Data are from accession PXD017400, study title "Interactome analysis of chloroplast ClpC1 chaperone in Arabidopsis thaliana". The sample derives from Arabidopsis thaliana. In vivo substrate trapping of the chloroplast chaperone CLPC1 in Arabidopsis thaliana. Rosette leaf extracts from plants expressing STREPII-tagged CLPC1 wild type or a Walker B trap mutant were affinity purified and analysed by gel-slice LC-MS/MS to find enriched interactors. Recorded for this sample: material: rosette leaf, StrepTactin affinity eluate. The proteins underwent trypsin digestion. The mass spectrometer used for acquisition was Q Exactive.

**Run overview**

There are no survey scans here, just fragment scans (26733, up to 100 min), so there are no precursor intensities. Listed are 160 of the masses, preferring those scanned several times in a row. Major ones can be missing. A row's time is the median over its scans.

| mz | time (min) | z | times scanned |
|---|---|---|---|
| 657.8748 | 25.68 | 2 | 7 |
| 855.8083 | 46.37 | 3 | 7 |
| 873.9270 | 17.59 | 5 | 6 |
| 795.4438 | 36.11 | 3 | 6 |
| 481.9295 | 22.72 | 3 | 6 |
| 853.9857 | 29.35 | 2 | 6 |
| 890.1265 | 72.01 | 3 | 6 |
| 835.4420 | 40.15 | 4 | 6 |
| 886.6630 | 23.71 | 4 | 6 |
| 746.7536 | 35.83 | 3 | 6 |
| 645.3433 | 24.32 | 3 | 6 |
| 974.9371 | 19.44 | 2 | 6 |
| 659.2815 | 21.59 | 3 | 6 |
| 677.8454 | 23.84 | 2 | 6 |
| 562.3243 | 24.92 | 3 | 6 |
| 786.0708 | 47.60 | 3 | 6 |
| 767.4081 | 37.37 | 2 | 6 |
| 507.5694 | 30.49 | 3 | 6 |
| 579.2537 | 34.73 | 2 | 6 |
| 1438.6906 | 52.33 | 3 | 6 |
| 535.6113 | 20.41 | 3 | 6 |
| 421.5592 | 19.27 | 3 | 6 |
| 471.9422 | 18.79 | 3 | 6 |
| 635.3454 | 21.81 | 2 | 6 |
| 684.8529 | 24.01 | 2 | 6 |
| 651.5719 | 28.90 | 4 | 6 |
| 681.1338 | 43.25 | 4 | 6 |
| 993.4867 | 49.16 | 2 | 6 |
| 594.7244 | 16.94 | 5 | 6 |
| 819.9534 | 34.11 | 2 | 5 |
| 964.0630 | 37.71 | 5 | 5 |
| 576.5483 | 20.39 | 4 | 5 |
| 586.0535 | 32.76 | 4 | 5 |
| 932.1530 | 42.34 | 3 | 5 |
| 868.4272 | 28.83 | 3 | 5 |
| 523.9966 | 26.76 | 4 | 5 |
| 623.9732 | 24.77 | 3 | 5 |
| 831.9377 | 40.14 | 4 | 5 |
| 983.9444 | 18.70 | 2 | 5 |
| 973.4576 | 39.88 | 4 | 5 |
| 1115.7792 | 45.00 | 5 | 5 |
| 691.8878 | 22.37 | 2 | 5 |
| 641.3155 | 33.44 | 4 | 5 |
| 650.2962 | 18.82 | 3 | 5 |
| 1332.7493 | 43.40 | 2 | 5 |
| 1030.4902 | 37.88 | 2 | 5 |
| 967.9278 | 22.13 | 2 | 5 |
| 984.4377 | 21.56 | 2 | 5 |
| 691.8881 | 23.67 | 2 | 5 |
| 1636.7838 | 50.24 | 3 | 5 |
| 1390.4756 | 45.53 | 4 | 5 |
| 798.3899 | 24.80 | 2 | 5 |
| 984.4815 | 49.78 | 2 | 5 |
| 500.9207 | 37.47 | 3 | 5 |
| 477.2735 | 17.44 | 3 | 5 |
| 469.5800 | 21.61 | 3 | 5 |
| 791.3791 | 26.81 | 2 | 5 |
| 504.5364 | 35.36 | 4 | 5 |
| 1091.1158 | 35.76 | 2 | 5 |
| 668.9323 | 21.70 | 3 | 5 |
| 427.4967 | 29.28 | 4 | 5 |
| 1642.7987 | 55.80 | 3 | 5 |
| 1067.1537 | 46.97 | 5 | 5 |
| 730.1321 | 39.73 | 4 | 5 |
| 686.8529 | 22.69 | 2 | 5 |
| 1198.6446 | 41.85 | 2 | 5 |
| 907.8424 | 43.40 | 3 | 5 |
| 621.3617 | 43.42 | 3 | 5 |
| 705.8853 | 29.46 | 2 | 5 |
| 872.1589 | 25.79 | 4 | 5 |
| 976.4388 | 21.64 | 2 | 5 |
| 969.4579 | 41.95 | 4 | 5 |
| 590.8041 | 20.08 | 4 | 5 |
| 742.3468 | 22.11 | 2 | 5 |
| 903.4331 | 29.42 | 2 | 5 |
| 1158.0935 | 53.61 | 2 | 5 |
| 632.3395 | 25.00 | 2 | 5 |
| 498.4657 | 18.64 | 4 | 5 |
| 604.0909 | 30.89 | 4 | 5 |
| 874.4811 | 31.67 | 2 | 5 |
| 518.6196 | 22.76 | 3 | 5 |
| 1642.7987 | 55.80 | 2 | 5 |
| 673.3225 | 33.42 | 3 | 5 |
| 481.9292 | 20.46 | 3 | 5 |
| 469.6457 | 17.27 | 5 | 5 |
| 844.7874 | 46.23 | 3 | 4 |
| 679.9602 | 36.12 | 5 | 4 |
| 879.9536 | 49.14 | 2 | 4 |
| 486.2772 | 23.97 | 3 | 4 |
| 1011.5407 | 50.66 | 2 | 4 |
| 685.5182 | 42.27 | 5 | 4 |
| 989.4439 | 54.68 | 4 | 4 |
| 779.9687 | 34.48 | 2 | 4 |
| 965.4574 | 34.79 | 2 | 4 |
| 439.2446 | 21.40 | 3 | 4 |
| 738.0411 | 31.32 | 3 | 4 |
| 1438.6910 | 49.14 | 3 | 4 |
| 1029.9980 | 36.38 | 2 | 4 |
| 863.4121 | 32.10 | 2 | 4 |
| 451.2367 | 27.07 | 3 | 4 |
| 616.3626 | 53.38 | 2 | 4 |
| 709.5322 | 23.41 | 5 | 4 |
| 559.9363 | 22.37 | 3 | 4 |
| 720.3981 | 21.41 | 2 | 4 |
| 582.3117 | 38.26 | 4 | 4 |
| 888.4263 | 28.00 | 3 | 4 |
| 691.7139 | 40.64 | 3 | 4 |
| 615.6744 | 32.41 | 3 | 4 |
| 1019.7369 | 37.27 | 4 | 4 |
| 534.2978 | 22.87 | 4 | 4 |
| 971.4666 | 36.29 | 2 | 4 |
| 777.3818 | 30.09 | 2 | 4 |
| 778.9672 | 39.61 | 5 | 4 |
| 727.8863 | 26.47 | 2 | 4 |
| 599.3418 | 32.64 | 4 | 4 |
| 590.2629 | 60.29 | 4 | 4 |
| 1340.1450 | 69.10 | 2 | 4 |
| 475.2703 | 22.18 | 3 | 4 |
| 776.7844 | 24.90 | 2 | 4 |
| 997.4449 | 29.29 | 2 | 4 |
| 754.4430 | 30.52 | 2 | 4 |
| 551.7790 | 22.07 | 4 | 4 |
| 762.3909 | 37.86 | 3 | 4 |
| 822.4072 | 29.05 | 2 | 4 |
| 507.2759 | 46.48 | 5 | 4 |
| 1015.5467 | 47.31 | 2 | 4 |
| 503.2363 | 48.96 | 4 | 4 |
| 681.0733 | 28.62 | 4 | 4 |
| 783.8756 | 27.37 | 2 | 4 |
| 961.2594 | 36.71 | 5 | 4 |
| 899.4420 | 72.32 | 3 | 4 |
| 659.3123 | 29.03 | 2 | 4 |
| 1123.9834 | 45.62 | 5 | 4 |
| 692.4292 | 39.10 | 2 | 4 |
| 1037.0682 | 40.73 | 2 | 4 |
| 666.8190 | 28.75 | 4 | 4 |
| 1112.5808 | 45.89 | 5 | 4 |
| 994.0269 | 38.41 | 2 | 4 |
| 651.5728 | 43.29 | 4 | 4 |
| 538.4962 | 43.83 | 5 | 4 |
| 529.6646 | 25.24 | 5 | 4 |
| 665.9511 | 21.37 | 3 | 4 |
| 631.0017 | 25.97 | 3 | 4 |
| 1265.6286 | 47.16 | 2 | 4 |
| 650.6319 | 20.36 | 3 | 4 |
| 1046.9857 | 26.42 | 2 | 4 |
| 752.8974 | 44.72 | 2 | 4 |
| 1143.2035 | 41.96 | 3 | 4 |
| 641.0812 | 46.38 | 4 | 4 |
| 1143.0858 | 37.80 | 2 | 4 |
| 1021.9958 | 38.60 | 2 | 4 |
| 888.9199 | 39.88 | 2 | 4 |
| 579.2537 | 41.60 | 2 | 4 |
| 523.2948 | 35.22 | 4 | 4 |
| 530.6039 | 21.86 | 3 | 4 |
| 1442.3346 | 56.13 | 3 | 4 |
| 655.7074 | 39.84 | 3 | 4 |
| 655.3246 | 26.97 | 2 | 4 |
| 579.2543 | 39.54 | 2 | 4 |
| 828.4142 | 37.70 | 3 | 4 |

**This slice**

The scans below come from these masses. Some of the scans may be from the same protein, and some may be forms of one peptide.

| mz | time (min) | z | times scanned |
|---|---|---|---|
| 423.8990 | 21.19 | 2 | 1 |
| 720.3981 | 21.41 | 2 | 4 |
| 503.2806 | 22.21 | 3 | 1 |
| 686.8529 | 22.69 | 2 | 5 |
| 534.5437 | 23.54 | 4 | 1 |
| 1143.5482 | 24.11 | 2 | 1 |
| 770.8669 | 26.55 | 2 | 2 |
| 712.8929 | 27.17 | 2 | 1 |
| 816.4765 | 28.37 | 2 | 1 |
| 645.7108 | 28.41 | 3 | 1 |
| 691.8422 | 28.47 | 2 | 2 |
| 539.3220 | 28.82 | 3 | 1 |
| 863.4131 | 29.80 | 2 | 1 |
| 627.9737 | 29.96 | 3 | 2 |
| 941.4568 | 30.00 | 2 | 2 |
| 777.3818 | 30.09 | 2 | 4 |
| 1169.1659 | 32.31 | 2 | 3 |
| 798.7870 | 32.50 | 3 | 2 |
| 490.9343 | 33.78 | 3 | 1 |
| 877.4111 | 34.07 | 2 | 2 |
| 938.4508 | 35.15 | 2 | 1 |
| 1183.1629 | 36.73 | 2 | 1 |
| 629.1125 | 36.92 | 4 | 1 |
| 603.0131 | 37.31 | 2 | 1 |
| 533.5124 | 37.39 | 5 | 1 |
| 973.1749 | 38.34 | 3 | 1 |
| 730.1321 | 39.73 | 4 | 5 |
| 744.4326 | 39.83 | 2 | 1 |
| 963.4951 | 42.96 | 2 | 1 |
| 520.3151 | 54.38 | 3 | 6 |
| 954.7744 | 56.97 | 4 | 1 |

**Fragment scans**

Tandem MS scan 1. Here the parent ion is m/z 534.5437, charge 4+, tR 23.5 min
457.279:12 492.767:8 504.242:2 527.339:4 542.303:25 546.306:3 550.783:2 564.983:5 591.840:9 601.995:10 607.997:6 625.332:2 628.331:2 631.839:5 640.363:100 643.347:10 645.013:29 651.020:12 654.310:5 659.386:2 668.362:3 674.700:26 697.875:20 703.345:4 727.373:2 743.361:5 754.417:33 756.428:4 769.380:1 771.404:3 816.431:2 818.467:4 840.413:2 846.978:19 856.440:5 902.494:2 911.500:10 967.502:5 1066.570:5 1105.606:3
Best match: LAEEGKLDPVVGRQPQ[Deamidated]IER - 0.85; else LAEEGKLDPVVGRQ[Deamidated]PQIER - 0.05
The site of the modification is ambiguous.
Ions assigned, assuming the first: y8++ (492.77); y9++ (542.30); y15+++ (564.98); y10++ (591.84); y16+++ (608.00); y5-H2O (625.33); b6 (628.33); y11-NH3++ (631.84); y11++ (640.36); y5 (643.35); y17+++ (651.02); y18+++ (674.70); y12++ (697.88); y13++ (754.42); y6 (771.40); y14++ (818.47); y15++ (846.98); b8 (856.44); y16-H2O++ (902.49); y16++ (911.50); y8-NH3 (967.50); y9-NH3 (1066.57)

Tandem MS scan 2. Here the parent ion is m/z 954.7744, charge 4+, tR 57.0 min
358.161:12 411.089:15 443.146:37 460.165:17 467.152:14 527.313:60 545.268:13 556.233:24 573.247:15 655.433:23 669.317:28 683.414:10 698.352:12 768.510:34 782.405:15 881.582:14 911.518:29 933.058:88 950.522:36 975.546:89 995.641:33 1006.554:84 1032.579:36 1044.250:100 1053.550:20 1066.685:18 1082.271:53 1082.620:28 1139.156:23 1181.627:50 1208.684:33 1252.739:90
Best match: QSDEIILFIDEVHTLIGAGAAEGAIDAANILKPALAR - 0.90
Ions assigned: int DEI (358.16); b4-NH3 (443.15); b4 (460.17); b5-NH3 (556.23); b5 (573.25); y6 (655.43); b6-NH3 (669.32); y13++ (683.41); y7 (768.51); b7-NH3 (782.41); y8 (881.58); y19++ (911.52); precursor-NH3++++ (950.52); y21++ (975.55); y9 (995.64); y30+++ (1006.55); y31+++ (1044.25); b20-NH3++ (1053.55); y10 (1066.69); y24++ (1139.16); y12 (1252.74)

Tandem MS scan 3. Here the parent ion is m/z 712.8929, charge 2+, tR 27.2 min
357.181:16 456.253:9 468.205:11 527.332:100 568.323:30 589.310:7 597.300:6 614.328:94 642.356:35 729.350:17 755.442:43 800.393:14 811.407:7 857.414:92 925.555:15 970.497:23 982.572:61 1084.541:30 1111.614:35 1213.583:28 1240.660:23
Best match: LAEEGK[Acetyl]LDPVVGR - 0.99
Ions assigned: int EGK[Acetyl] (357.18); y5 (527.33); y6 (642.36); y7 (755.44); y8 (925.56); y9 (982.57); y10 (1111.61); y11 (1240.66)

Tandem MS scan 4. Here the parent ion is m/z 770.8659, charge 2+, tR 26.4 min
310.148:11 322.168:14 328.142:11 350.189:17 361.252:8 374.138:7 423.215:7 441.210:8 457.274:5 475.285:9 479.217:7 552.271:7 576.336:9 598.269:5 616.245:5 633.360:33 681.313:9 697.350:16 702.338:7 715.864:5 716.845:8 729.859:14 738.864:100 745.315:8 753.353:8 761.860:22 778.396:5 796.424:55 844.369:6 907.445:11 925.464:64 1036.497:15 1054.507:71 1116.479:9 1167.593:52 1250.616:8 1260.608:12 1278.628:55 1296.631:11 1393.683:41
Best match: M[Oxidation]PT[Formyl]LEEYGTNLTK - 0.90
Ions assigned: b3 (374.14); y4-H2O (457.27); y4 (475.29); b5-CH4SO (552.27); y5 (576.34); int PT[Formyl]LEE (598.27); y6 (633.36); b6-CH4SO (681.31); y12++ (697.35); precursor-CH4SO++ (738.86); b6 (745.32); precursor-H2O++ (761.86); y7 (796.42); b7-CH4SO (844.37); y8-H2O (907.45); y8 (925.46); y9-H2O (1036.50); y9 (1054.51); y10 (1167.59); y11-H2O (1278.63); y11 (1296.63); y12 (1393.68)

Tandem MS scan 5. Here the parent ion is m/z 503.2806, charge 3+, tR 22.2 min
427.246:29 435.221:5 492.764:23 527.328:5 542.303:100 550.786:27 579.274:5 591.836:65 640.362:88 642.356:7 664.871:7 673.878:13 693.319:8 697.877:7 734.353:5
Compared with scan 1, the neutral mass is about 627.33 Da lighter. The peaks in common include that scan's y8++, y9++, y10++, y11++ and y12++.
Best match: LDPVVGRQ[Deamidated]PQIER - 0.80; else LDPVVGRQPQ[Deamidated]IER - 0.15
The site of the modification is ambiguous.
Ions assigned, assuming the first: y11+++ (427.25); y8++ (492.76); y9++ (542.30); y10++ (591.84); y11++ (640.36); y5 (642.36); y12++ (697.88)

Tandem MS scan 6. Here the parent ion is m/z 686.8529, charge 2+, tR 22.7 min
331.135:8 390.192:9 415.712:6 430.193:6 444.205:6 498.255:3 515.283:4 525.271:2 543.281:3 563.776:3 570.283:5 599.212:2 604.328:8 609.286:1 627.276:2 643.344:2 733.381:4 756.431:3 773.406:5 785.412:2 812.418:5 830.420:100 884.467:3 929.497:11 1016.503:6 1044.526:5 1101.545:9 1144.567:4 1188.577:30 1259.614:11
Best match: IASGDVPETIE[Carbamidomethyl]GK - 0.55; else IASGDVPETIEGK[Carbamidomethyl] - 0.15
The site of the modification is ambiguous.
Ions assigned, assuming the first: y3 (390.19); y7++ (415.71); b5 (444.21); a6 (515.28); b6-H2O (525.27); b6 (543.28); y5 (604.33); y6 (733.38); y7-H2O (812.42); y7 (830.42); y8 (929.50); y9 (1044.53); y10 (1101.55); y11 (1188.58); y12 (1259.61)

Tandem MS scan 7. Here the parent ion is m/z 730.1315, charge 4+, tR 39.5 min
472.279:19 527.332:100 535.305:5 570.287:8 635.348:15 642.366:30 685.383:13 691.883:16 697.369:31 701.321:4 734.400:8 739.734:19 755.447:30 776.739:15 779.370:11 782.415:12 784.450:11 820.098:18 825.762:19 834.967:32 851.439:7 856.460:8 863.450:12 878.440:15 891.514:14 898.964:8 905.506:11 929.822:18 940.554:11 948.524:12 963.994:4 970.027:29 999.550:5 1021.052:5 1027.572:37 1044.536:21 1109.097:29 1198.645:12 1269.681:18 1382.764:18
Against scan 3, this peptide measures about 1492.73 Da heavier. The peaks in common include that scan's y5, y6 and y7.
Best match: MPTLEEYGTNLTK[Carbamidomethyl]LAEEGKLDPVVGR - 0.90
Ions assigned: y5 (527.33); y10++ (535.31); y12++ (635.35); y6 (642.37); y19+++ (685.38); y13++ (691.88); y25++++ (697.37); b6 (701.32); y20+++ (739.73); y7 (755.45); y14++ (784.45); y22+++ (825.76); y15++ (834.97); b15-H2O++ (851.44); y23+++ (863.45); y16++ (891.51); y9 (940.55); y17++ (948.52); y19++ (1027.57); y20++ (1109.10); y11 (1198.65); y12 (1269.68); y13 (1382.76)

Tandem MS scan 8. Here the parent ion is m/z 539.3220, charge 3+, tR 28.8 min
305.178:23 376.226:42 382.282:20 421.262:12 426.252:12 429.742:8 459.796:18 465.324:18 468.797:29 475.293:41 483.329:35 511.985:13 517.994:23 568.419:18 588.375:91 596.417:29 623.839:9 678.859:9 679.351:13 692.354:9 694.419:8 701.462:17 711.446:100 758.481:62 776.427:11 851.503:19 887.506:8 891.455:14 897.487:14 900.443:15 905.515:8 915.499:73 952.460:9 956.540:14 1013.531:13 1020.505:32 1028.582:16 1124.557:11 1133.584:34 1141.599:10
Best match: K[Carbamidomethyl]VITLDMGLLVAGTK - 0.20; else KVITLD[Carbamidomethyl]MGLLVAGTK - 0.10; else KVITLDM[Carbamidomethyl]GLLVAGTK - 0.05
The site of the modification is ambiguous.
Ions assigned, assuming the first: y3 (305.18); y4 (376.23); b7++ (429.74); y5 (475.29); y6 (588.38); y7 (701.46); y8 (758.48); a8 (887.51); b8-H2O (897.49); b8 (915.50); b9 (1028.58)

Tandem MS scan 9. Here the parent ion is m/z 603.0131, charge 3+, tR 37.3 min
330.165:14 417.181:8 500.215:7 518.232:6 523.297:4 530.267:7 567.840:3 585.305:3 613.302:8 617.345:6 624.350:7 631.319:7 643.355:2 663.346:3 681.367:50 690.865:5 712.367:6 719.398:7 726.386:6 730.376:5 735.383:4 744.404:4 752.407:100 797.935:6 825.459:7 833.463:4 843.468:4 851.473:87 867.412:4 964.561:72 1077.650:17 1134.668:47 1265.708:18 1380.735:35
Best match: VITLDMGLLVAGTK[Carbamidomethyl]YR - 0.70
Ions assigned: int TLD (330.17); int LDMG (417.18); y3 (523.30); y10++ (567.84); y4 (624.35); y5-H2O (663.35); y5 (681.37); y12++ (690.87); b7-H2O (712.37); b7 (730.38); y6-NH3 (735.38); y6 (752.41); y14++ (797.94); b8-H2O (825.46); y7-H2O (833.46); b8 (843.47); y7 (851.47); y8 (964.56); y9 (1077.65); y10 (1134.67); y11 (1265.71); y12 (1380.74)

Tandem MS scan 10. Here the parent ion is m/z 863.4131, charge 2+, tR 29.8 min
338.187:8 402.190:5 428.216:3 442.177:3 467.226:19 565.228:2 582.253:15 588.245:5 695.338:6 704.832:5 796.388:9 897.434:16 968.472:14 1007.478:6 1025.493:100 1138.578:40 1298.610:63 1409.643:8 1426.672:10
Best match: GELQC[Carbamidomethyl]IGATTLDEYR - 0.50; else GELQC[Carbamidomethyl]IGATTIDEYR - 0.50
These differ only by I and L, which have the same mass.
Ions assigned, assuming the first: y2 (338.19); b4 (428.22); y3 (467.23); y4-NH3 (565.23); y4 (582.25); b5 (588.25); y5 (695.34); y12-H2O++ (704.83); y6 (796.39); y7 (897.43); y8 (968.47); y9-H2O (1007.48); y9 (1025.49); y10 (1138.58); y11 (1298.61); y12-NH3 (1409.64); y12 (1426.67)

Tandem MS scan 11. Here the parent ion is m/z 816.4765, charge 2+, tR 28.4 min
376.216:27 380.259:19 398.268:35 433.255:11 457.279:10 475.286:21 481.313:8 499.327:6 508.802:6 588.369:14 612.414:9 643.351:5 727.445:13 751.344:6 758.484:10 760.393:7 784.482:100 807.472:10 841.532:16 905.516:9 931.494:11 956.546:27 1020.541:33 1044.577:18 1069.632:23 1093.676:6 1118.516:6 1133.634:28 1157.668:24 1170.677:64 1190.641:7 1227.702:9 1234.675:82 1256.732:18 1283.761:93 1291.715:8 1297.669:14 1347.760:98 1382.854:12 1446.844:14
Best match: K[Carbamidomethyl]VITLDM[Oxidation]GLLVAGTK - 0.65; else [Carbamidomethyl]-KVITLDM[Oxidation]GLLVAGTK - 0.20
The site of the modification is ambiguous.
Ions assigned, assuming the first: y4 (376.22); b3-H2O (380.26); b3 (398.27); y5-H2O (457.28); y5 (475.29); b4-H2O (481.31); b4 (499.33); y6 (588.37); b5 (612.41); b6 (727.45); y8 (758.48); precursor-CH4SO++ (784.48); precursor-H2O++ (807.47); y9 (905.52); b8 (931.49); y10-CH4SO (956.55); y10 (1020.54); b9 (1044.58); y11-CH4SO (1069.63); y11 (1133.63); b10 (1157.67); y12-CH4SO (1170.68); y12 (1234.68); b11 (1256.73); y13-CH4SO (1283.76); y13 (1347.76); y14 (1446.84)

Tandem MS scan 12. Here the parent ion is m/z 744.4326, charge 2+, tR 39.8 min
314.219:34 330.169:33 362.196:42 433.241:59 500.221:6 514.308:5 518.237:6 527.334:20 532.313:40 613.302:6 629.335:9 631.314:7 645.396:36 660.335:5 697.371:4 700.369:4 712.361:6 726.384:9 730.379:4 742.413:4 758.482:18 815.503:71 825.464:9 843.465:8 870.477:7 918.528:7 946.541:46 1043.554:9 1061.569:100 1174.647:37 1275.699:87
Best match: unassigned

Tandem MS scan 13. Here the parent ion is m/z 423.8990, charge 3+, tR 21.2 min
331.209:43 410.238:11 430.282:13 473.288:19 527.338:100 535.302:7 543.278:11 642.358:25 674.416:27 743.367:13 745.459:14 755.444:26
Relative to scan 7, this peptide measures about 1647.82 Da lighter. Recurring here: scan 7's y5, y6, y7 and y10++.
Best match: AEEGKLDPVVGR - 0.99
Ions assigned: y3 (331.21); y4 (430.28); y5 (527.34); y10++ (535.30); y6 (642.36); b7 (743.37); y7 (755.44)

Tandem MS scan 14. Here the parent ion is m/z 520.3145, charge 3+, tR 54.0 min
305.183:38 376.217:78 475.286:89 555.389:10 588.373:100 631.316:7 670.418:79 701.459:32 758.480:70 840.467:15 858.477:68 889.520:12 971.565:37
Best match: KVITLDMGLLVAGTK - 0.99
Ions assigned: y3 (305.18); y4 (376.22); y5 (475.29); b5 (555.39); y6 (588.37); b6 (670.42); y7 (701.46); y8 (758.48); b8-H2O (840.47); b8 (858.48); y9 (889.52); b9 (971.57)

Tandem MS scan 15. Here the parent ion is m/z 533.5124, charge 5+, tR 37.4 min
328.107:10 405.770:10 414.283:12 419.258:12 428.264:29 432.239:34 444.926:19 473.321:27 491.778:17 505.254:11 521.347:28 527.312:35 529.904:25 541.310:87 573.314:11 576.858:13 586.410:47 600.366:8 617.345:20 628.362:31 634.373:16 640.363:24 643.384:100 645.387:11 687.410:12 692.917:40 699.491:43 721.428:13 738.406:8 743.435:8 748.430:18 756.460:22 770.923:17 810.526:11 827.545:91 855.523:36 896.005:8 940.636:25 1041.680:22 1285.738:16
Best match: RFQPVKVPEPTVDETIQILKGLR - 0.99
Ions assigned: y7-NH3++ (405.77); y7++ (414.28); b7-H2O++ (419.26); b7++ (428.26); b3 (432.24); y4 (473.32); y9++ (521.35); precursor-H2O^5 (529.90); b9++ (541.31); y10-H2O++ (576.86); y5 (586.41); a5 (600.37); b5 (628.36); y11-H2O++ (634.37); b11++ (640.36); y11++ (643.38); y12++ (692.92); y6 (699.49); b13-H2O++ (738.41); y13++ (743.44); b6 (756.46); y7-NH3 (810.53); y7 (827.55); b7 (855.52); y16-H2O++ (896.01); y8 (940.64); y9 (1041.68); y11 (1285.74)

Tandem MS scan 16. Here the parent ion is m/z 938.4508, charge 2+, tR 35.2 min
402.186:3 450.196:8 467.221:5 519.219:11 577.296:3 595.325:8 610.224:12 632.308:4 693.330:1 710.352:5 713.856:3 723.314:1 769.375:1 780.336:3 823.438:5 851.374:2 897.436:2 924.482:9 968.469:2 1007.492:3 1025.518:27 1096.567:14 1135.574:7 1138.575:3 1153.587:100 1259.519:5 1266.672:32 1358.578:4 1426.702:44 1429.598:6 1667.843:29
Best match: GELQC[Carbamidomethyl]IGATTLDEYRK and a sodium ion in place of a proton (+21.982 Da), position not fixed by the fragments - 0.45; else GELQC[Carbamidomethyl]IGATTIDEYRK with a sodium ion in place of a proton (+21.982 Da); the site is not settled - 0.45
These differ only by I and L, which have the same mass.
Ions assigned, assuming the first: b4 (450.20); y10++ (577.30); y4 (595.33); b5 (610.22); y5-NH3 (693.33); y5 (710.35); y12++ (713.86); b6 (723.31); y13-NH3++ (769.38); b7 (780.34); y6 (823.44); b8 (851.37); y7 (924.48); y8 (1025.52); y9 (1096.57); y10-H2O (1135.57); y10 (1153.59); y11 (1266.67); y12 (1426.70); y14 (1667.84)

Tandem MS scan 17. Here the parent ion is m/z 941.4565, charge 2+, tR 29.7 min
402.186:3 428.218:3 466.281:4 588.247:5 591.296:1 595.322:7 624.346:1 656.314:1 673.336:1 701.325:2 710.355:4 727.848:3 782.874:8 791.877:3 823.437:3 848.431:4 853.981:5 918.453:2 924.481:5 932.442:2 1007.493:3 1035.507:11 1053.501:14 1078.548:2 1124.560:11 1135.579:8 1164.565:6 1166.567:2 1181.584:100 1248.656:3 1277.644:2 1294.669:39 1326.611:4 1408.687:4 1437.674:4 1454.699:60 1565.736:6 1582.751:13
Best match: GELQC[Carbamidomethyl]IGAT[Formyl]TLDEYRK - 0.45; else GELQC[Carbamidomethyl]IGAT[Formyl]TIDEYRK - 0.45
These differ only by I and L, which have the same mass.
Ions assigned, assuming the first: b4 (428.22); y3 (466.28); b5 (588.25); y10++ (591.30); y4 (595.32); a6 (673.34); b6 (701.33); y5 (710.36); y12++ (727.85); y13-H2O++ (782.87); y13++ (791.88); y6 (823.44); y14++ (848.43); y7 (924.48); precursor-H2O++ (932.44); y8-H2O (1035.51); y8 (1053.50); y9 (1124.56); y10-NH3 (1164.57); y10 (1181.58); y11-NH3 (1277.64); y11 (1294.67); y12-NH3 (1437.67); y12 (1454.70); y13-NH3 (1565.74); y13 (1582.75)

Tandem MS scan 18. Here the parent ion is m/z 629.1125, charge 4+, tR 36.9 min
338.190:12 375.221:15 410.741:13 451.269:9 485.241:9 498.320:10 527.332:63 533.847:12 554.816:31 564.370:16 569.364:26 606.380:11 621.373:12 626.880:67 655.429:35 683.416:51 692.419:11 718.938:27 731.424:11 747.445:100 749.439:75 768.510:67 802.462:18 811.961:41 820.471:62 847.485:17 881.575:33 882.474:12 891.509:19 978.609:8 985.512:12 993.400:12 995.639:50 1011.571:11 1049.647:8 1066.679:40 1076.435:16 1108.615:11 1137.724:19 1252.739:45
Against scan 2, this peptide measures about 1302.65 Da lighter. The peaks in common include scan 2's y6, y7, y9, y10, y12 and y13++.
Best match: VHTLIGAGAAEGAIDAANILKPALAR - 0.99
Ions assigned: b3 (338.19); b8++ (375.22); b9++ (410.74); b4 (451.27); y9++ (498.32); y5 (527.33); y10++ (533.85); y11++ (569.36); b6 (621.37); y12++ (626.88); y6 (655.43); y13++ (683.42); b7 (692.42); y14++ (718.94); b8-H2O (731.42); y15++ (747.45); b8 (749.44); y7 (768.51); b9-H2O (802.46); y16++ (811.96); b9 (820.47); y17++ (847.49); b10 (891.51); y9-NH3 (978.61); y9 (995.64); y10-NH3 (1049.65); y10 (1066.68); y11 (1137.72); y12 (1252.74)

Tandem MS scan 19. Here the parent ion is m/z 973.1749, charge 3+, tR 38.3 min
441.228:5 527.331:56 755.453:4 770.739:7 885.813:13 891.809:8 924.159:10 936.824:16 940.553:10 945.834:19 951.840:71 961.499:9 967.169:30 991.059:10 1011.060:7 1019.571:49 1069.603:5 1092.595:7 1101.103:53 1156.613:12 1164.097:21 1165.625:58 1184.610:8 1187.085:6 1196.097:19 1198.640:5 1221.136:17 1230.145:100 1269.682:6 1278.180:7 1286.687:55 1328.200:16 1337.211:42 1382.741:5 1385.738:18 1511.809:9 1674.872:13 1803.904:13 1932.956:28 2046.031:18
Best match: MPTLEEYGTNLTK[Carbamidomethyl]LAEEGKLDPVVGR - 0.15; else M[Carbamidomethyl]PTLEEYGTNLTKLAEEGKLDPVVGR - 0.05; else MPTLE[Carbamidomethyl]EYGTNLTKLAEEGKLDPVVGR - 0.05; else MPTLEE[Carbamidomethyl]YGTNLTKLAEEGKLDPVVGR - 0.05
The site of the modification is ambiguous.
Ions assigned, assuming the first: y5 (527.33); y7 (755.45); y9 (940.55); precursor-H2O+++ (967.17); y10 (1069.60); b21-H2O++ (1187.09); b21++ (1196.10); y11 (1198.64); y12 (1269.68); y13 (1382.74)

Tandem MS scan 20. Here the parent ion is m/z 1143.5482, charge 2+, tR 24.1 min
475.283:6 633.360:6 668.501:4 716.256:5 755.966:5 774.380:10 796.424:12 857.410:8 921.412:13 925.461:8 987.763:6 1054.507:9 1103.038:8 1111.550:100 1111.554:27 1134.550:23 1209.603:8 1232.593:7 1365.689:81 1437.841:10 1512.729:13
Against scan 4, the neutral mass is about 745.36 Da heavier. Shared peaks include that scan's y4, y6, y7, y8 and y9.
Best match: VGGGSSSNKM[Oxidation]PTLEEYGTNLTK - 0.90
Ions assigned: y4 (475.28); y6 (633.36); b9 (774.38); y7 (796.42); b10-CH4SO (857.41); b10 (921.41); y8 (925.46); y9 (1054.51); precursor-CH4SO++ (1111.55); precursor-H2O++ (1134.55); b13 (1232.59); y12 (1365.69); y13 (1512.73)

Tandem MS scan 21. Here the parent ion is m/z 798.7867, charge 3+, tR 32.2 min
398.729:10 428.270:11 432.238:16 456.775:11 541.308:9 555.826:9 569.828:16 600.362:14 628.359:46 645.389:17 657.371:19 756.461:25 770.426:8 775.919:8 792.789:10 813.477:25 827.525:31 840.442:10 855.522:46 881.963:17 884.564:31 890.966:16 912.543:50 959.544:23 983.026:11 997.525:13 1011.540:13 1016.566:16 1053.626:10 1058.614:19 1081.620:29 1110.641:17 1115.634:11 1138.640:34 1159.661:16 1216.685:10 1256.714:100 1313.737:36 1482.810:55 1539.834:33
Best match: RFQPVKVPEPTVD[Carbamidomethyl]ETIQILK - 0.30; else RFQPVK[Carbamidomethyl]VPEPTVDETIQILK - 0.30
The site of the modification is ambiguous.
Ions assigned, assuming the first: b7++ (428.27); b3 (432.24); b9++ (541.31); a5 (600.36); b5 (628.36); y11++ (657.37); b6 (756.46); y13++ (770.43); b13++ (775.92); precursor-H2O+++ (792.79); a7 (827.53); b14++ (840.44); b7 (855.52); b15-H2O++ (881.96); b15++ (890.97); b17++ (1011.54); y8 (1016.57); a9 (1053.63); b9 (1081.62); y9 (1115.63); y10 (1216.69); y11 (1313.74); y13 (1539.83)

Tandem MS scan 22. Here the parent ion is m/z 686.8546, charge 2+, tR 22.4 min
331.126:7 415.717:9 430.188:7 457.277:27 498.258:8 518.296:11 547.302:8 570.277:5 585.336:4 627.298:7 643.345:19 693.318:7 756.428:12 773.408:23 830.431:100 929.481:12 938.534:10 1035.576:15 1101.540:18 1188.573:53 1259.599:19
Best match: IASGDVPE[Carbamidomethyl]TIEGK - 0.55; else IASGDVPETIE[Carbamidomethyl]GK - 0.10
The site of the modification is ambiguous.
Ions assigned, assuming the first: int ASGD (331.13); y7++ (415.72); int PE[Carbamidomethyl]TI (498.26); y5 (547.30); int PE[Carbamidomethyl]TIE (627.30); y7 (830.43); y8 (929.48); y10 (1101.54); y11 (1188.57); y12 (1259.60)

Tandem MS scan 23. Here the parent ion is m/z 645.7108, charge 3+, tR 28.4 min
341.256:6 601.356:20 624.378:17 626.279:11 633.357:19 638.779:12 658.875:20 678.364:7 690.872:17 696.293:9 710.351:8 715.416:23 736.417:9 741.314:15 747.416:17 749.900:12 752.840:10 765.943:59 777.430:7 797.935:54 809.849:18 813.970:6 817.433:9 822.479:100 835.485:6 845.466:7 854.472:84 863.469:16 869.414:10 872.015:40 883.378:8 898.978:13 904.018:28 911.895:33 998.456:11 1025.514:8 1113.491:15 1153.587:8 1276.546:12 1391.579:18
Best match: KVITLDM[Carbamidomethyl]GLLVAGTKYR - 0.30; else KVITLDMGLLVAGTK[Carbamidomethyl]YR - 0.05
The site of the modification is ambiguous.
Ions assigned, assuming the first: b3 (341.26); y11++ (633.36); y6-NH3 (678.36); y12++ (690.87); y13++ (747.42); y7-NH3 (777.43); y14++ (797.94); y15-H2O++ (845.47); y15++ (854.47); b16-H2O++ (872.02); y16++ (904.02)

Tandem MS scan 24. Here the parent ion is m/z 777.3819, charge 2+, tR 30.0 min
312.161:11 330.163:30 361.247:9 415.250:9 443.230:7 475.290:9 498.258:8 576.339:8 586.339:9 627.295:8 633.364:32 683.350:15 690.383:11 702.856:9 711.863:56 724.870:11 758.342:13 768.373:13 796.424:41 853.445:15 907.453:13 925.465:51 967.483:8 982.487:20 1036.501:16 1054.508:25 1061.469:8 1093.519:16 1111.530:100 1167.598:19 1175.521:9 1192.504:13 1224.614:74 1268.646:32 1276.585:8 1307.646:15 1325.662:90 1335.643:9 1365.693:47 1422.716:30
Compared with scan 4, the neutral mass is about 13.03 Da heavier. The peaks in common include that scan's y4, y5, y6, y7 and y8. Moved by the same mass: that scan's b6 to 758.34.
Best match: MPTLE[Carbamidomethyl]EYGTNLTK - 0.70
Ions assigned: y3 (361.25); b4 (443.23); y4 (475.29); int PTLE[Carbamidomethyl] (498.26); y5 (576.34); y6 (633.36); y12-H2O++ (702.86); y12++ (711.86); b6 (758.34); precursor-H2O++ (768.37); y7 (796.42); y8-H2O (907.45); y8 (925.47); b9-H2O (1061.47); y9-H2O (1093.52); y9 (1111.53); b10-H2O (1175.52); y10 (1224.61); y11-H2O (1307.65); y11 (1325.66); y12 (1422.72)

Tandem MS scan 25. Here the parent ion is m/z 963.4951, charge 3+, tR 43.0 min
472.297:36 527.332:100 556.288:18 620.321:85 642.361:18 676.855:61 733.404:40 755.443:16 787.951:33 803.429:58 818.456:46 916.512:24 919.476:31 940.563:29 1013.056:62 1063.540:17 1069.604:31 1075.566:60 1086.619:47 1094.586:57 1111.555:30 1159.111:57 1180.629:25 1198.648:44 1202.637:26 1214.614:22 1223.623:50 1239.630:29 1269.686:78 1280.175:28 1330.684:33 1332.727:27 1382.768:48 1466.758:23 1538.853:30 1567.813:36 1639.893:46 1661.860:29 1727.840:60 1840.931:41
Relative to scan 7, this peptide measures about 29.03 Da lighter. The peaks in common include that scan's y5, y6, y7, y9, y11, y12 and y13. Moved by the same mass, divided by the ion's charge: that scan's y19++ to 1013.06, y20++ to 1094.59.
Best match: MPTLEEYGTNLTK[Formyl]LAEEGKLDPVVGR - 0.60; else MPTLEEYGTNLT[Formyl]KLAEEGKLDPVVGR - 0.25
The site of the modification is ambiguous.
Ions assigned, assuming the first: y5 (527.33); y6 (642.36); y7 (755.44); y9 (940.56); y19++ (1013.06); y10 (1069.60); y20++ (1094.59); y21++ (1159.11); y11-H2O (1180.63); y11 (1198.65); y22-H2O++ (1214.61); y22++ (1223.62); y12 (1269.69); y23++ (1280.18); y24++ (1330.68); y13 (1382.77); y14 (1538.85); y15 (1639.89)

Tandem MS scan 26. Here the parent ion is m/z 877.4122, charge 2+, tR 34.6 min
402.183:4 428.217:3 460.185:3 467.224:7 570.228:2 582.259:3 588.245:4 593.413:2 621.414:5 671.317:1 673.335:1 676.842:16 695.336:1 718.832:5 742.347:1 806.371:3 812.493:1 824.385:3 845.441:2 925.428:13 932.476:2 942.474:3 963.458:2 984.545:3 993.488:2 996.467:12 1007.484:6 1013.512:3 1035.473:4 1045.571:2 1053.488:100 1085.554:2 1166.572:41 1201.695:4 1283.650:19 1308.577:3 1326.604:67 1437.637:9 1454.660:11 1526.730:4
Best match: GELQC[Carbamidomethyl]IGATT[Formyl]LDEYR - 0.45; else GELQC[Carbamidomethyl]IGATT[Formyl]IDEYR - 0.45
These differ only by I and L, which have the same mass.
Ions assigned, assuming the first: int LQC[Carbamidomethyl] (402.18); b4 (428.22); y3 (467.22); y4 (582.26); b5 (588.25); y5 (695.34); y12-H2O++ (718.83); y6-H2O (806.37); y6 (824.39); y7 (925.43); y8 (996.47); y9-H2O (1035.47); y9 (1053.49); y10 (1166.57); y11 (1326.60); y12-NH3 (1437.64); y12 (1454.66)

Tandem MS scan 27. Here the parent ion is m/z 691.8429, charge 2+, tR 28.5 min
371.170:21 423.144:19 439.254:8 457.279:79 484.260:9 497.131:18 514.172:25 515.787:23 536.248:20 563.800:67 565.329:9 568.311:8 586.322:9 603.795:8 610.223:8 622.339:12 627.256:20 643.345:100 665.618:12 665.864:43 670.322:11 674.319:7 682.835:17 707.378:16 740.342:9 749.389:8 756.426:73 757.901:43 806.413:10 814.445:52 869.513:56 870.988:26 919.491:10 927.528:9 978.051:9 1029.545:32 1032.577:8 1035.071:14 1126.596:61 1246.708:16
Best match: [Formyl]-NNPC[Carbamidomethyl]LIGEPGVGK - 0.85
Ions assigned: y5 (457.28); int PC[Carbamidomethyl]LI (484.26); b4 (514.17); y11++ (563.80); y6-H2O (568.31); y6 (586.32); b5 (627.26); y7 (643.35); int PC[Carbamidomethyl]LIGE (670.32); precursor-H2O++ (682.84); b6 (740.34); y8 (756.43); y9 (869.51); y10 (1029.55); y11 (1126.60)

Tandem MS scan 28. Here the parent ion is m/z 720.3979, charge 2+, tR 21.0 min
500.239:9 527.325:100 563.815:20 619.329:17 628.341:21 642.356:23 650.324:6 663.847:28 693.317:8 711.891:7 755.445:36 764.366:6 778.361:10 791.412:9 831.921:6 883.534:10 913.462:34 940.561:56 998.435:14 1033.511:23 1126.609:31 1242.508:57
Compared with scan 3, this peptide measures about 15.01 Da heavier. Shared peaks include that scan's y5, y6 and y7. Moved by the same mass: that scan's y8 to 940.56 (y9 here), y10 to 1126.61.
Best match: LAEE[Carbamidomethyl]GKLDPVVGR - 0.75
Ions assigned: b4 (500.24); y5 (527.33); y10++ (563.82); y11-H2O++ (619.33); y11++ (628.34); y6 (642.36); y12++ (663.85); precursor-NH3++ (711.89); y7 (755.45); y8 (883.53); b8 (913.46); y9 (940.56); y10 (1126.61)

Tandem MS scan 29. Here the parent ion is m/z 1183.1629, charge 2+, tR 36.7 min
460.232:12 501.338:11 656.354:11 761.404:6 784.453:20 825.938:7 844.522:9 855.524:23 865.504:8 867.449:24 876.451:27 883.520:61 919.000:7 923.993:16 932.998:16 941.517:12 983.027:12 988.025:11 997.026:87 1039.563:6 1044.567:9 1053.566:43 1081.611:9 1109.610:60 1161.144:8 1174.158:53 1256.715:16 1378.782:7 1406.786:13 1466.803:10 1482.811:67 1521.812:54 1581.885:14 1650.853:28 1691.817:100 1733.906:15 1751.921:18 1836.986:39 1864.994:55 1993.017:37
Best match: [Formyl]-RFQPVKVPEPTVDETIQILK - 0.70
Ions assigned: b3 (460.23); y4 (501.34); b5 (656.35); b13++ (761.40); b6 (784.45); b14++ (825.94); y7 (844.52); a7 (855.52); b7-H2O (865.50); b15-H2O++ (867.45); b15++ (876.45); b7 (883.52); b16-H2O++ (923.99); b16++ (933.00); y8-H2O (941.52); b17-H2O++ (988.03); b17++ (997.03); b18-H2O++ (1044.57); b18++ (1053.57); b9 (1109.61); precursor-H2O++ (1174.16); y11 (1256.72); a12 (1378.78); b12 (1406.79); y13 (1482.81); b13 (1521.81); y14 (1581.89); b14 (1650.85); b15-H2O (1733.91); b15 (1751.92); a16 (1836.99); b16 (1864.99); b17 (1993.02)

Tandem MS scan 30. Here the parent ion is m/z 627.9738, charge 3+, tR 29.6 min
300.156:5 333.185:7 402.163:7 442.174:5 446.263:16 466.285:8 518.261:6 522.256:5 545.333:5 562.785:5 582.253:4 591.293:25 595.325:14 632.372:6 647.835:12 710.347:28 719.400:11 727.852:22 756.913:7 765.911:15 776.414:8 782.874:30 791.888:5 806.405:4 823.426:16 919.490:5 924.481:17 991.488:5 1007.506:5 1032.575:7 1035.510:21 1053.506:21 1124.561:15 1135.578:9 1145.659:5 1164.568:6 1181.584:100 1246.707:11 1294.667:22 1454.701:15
Best match: GELQC[Carbamidomethyl]IGAT[Formyl]TLDEYRK - 0.45; else GELQC[Carbamidomethyl]IGAT[Formyl]TIDEYRK - 0.45
These differ only by I and L, which have the same mass.
Ions assigned, assuming the first: b3 (300.16); y3 (466.29); y8-H2O++ (518.26); y9++ (562.79); y10++ (591.29); y4 (595.33); y11++ (647.84); y5 (710.35); y12++ (727.85); y13-H2O++ (782.87); y13++ (791.89); y6-NH3 (806.41); y6 (823.43); y7 (924.48); y8-H2O (1035.51); y9 (1124.56); y10-NH3 (1164.57); y10 (1181.58); y11 (1294.67); y12 (1454.70)

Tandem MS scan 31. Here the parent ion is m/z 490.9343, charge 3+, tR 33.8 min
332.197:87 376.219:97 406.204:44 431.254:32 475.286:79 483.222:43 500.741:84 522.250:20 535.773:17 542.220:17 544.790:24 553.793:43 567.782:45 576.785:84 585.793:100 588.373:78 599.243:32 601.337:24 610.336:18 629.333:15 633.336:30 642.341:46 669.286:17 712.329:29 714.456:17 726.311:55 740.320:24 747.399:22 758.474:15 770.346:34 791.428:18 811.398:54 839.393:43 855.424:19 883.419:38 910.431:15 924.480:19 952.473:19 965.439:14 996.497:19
Best match: VITLDM[Oxidation]GLLVAGTK plus an aluminium ion in place of three protons (+23.958 Da), site not determined - 0.40
Ions assigned: y4 (376.22); y5 (475.29); y6 (588.37); y8 (758.47); b7 (770.35); a8 (855.42); b8 (883.42); b9 (996.50)

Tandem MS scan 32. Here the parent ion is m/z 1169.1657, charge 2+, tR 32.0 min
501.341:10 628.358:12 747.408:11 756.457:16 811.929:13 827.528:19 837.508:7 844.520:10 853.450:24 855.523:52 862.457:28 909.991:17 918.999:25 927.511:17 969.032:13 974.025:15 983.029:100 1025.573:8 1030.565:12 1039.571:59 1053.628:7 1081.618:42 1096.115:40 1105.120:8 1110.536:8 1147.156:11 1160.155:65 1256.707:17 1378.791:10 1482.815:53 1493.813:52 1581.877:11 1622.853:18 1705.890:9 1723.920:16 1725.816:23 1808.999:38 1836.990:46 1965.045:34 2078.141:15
Against scan 15, the neutral mass is about 326.21 Da lighter. The peaks in common include that scan's b5, b6 and b7. Moved by the same mass: that scan's y7 to 501.34 (y4 here).
Best match: RFQPVKVPEPTVDETIQILK - 0.99
Ions assigned: y4 (501.34); b5 (628.36); b13++ (747.41); b6 (756.46); b14++ (811.93); a7 (827.53); b7-H2O (837.51); y7 (844.52); b15-H2O++ (853.45); b7 (855.52); b15++ (862.46); b16-H2O++ (909.99); b16++ (919.00); b17-H2O++ (974.03); b17++ (983.03); b18-H2O++ (1030.57); b18++ (1039.57); a9 (1053.63); b9 (1081.62); b19++ (1096.12); precursor-H2O++ (1160.16); y11 (1256.71); b12 (1378.79); y13 (1482.82); b13 (1493.81); y14 (1581.88); b14 (1622.85); b15-H2O (1705.89); b15 (1723.92); a16 (1809.00); b16 (1836.99); b17 (1965.05); b18 (2078.14)

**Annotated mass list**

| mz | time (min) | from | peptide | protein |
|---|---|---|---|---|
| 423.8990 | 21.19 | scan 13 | AEEGKLDPVVGR | CLPC1 (or a close relative) |
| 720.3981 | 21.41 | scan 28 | LAEE[Carbamidomethyl]GKLDPVVGR (uncertain) | CLPC1 (or a close relative), if the peptide is right |
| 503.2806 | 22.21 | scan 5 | LDPVVGRQ[Deamidated]PQIER (site uncertain) | CLPC1 (or a close relative) |
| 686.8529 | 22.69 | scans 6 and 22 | IASGDVPE[Carbamidomethyl]TIEGK (uncertain) | CLPC1 (or a close relative), if the peptide is right |
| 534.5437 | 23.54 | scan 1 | LAEEGKLDPVVGRQPQ[Deamidated]IER (site uncertain) | CLPC1 (or a close relative) |
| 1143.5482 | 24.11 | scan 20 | VGGGSSSNKM[Oxidation]PTLEEYGTNLTK | CLPC1 |
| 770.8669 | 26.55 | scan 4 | M[Oxidation]PT[Formyl]LEEYGTNLTK | CLPC1 (or a close relative) |
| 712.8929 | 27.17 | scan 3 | LAEEGK[Acetyl]LDPVVGR | CLPC1 (or a close relative) |
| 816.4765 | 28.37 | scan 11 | K[Carbamidomethyl]VITLDM[Oxidation]GLLVAGTK (site uncertain) | CLPC1 |
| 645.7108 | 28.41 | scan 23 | KVITLDM[Carbamidomethyl]GLLVAGTKYR (only a guess) | CLPC1, if the peptide is right |
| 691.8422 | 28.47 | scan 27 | [Formyl]-NNPC[Carbamidomethyl]LIGEPGVGK | CLPC1 (or a close relative) |
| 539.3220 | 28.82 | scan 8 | K[Carbamidomethyl]VITLDMGLLVAGTK (only a guess) | CLPC1, if the peptide is right |
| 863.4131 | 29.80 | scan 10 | GELQC[Carbamidomethyl]IGATTLDEYR (I or L uncertain) | CLPC1 (or a close relative) |
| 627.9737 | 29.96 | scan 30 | GELQC[Carbamidomethyl]IGAT[Formyl]TLDEYRK (I or L uncertain) | CLPC1 (or a close relative) |
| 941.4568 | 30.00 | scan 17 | GELQC[Carbamidomethyl]IGAT[Formyl]TLDEYRK (I or L uncertain) | CLPC1 (or a close relative) |
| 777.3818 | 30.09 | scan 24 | MPTLE[Carbamidomethyl]EYGTNLTK (uncertain) | CLPC1 (or a close relative), if the peptide is right |
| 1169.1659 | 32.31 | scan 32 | RFQPVKVPEPTVDETIQILK | CLPC1 |
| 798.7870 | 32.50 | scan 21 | RFQPVKVPEPTVD[Carbamidomethyl]ETIQILK (only a guess) | CLPC1, if the peptide is right |
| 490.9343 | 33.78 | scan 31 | VITLDM[Oxidation]GLLVAGTK with an aluminium ion in place of three protons (+23.958 Da) (unlocalised) (only a guess) | CLPC1 (or a close relative), if the peptide is right |
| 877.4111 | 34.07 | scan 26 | GELQC[Carbamidomethyl]IGATT[Formyl]LDEYR (I or L uncertain) | CLPC1 (or a close relative) |
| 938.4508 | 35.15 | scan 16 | GELQC[Carbamidomethyl]IGATTLDEYRK with a sodium ion in place of a proton (+21.982 Da); the site is not settled (I or L uncertain) | CLPC1 (or a close relative) |
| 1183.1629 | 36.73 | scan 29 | [Formyl]-RFQPVKVPEPTVDETIQILK (uncertain) | CLPC1, if the peptide is right |
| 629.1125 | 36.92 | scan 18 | VHTLIGAGAAEGAIDAANILKPALAR | CLPC1 (or a close relative) |
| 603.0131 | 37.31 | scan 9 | VITLDMGLLVAGTK[Carbamidomethyl]YR (uncertain) | CLPC1 (or a close relative), if the peptide is right |
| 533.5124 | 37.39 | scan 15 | RFQPVKVPEPTVDETIQILKGLR | CLPC1 |
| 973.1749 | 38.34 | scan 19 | MPTLEEYGTNLTK[Carbamidomethyl]LAEEGKLDPVVGR (only a guess) | CLPC1 (or a close relative), if the peptide is right |
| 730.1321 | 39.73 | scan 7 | MPTLEEYGTNLTK[Carbamidomethyl]LAEEGKLDPVVGR | CLPC1 (or a close relative) |
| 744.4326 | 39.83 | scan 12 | not assigned | - |
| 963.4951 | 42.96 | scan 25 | MPTLEEYGTNLTK[Formyl]LAEEGKLDPVVGR (site uncertain) | CLPC1 (or a close relative) |
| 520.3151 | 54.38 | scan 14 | KVITLDMGLLVAGTK | CLPC1 |
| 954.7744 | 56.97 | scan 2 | QSDEIILFIDEVHTLIGAGAAEGAIDAANILKPALAR | CLPC1 (or a close relative) |

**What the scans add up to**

- Scans 1, 2, 3, 4, 5, 7, 10, 11, 13, 14, 15, 16, 17, 18, 20, 25, 26, 27, 30 and 32: 15 peptides of Chaperone protein ClpC1, chloroplastic (CLPC1, Q9FI56). These scans cover residues 245-285, 296-308, 332-346, 364-416 and 427-449 of its 929 residues. 11 of the peptides could also come from a close relative. Scans 6, 8, 9, 19, 21, 22, 23, 24, 28, 29 and 31 may belong here too.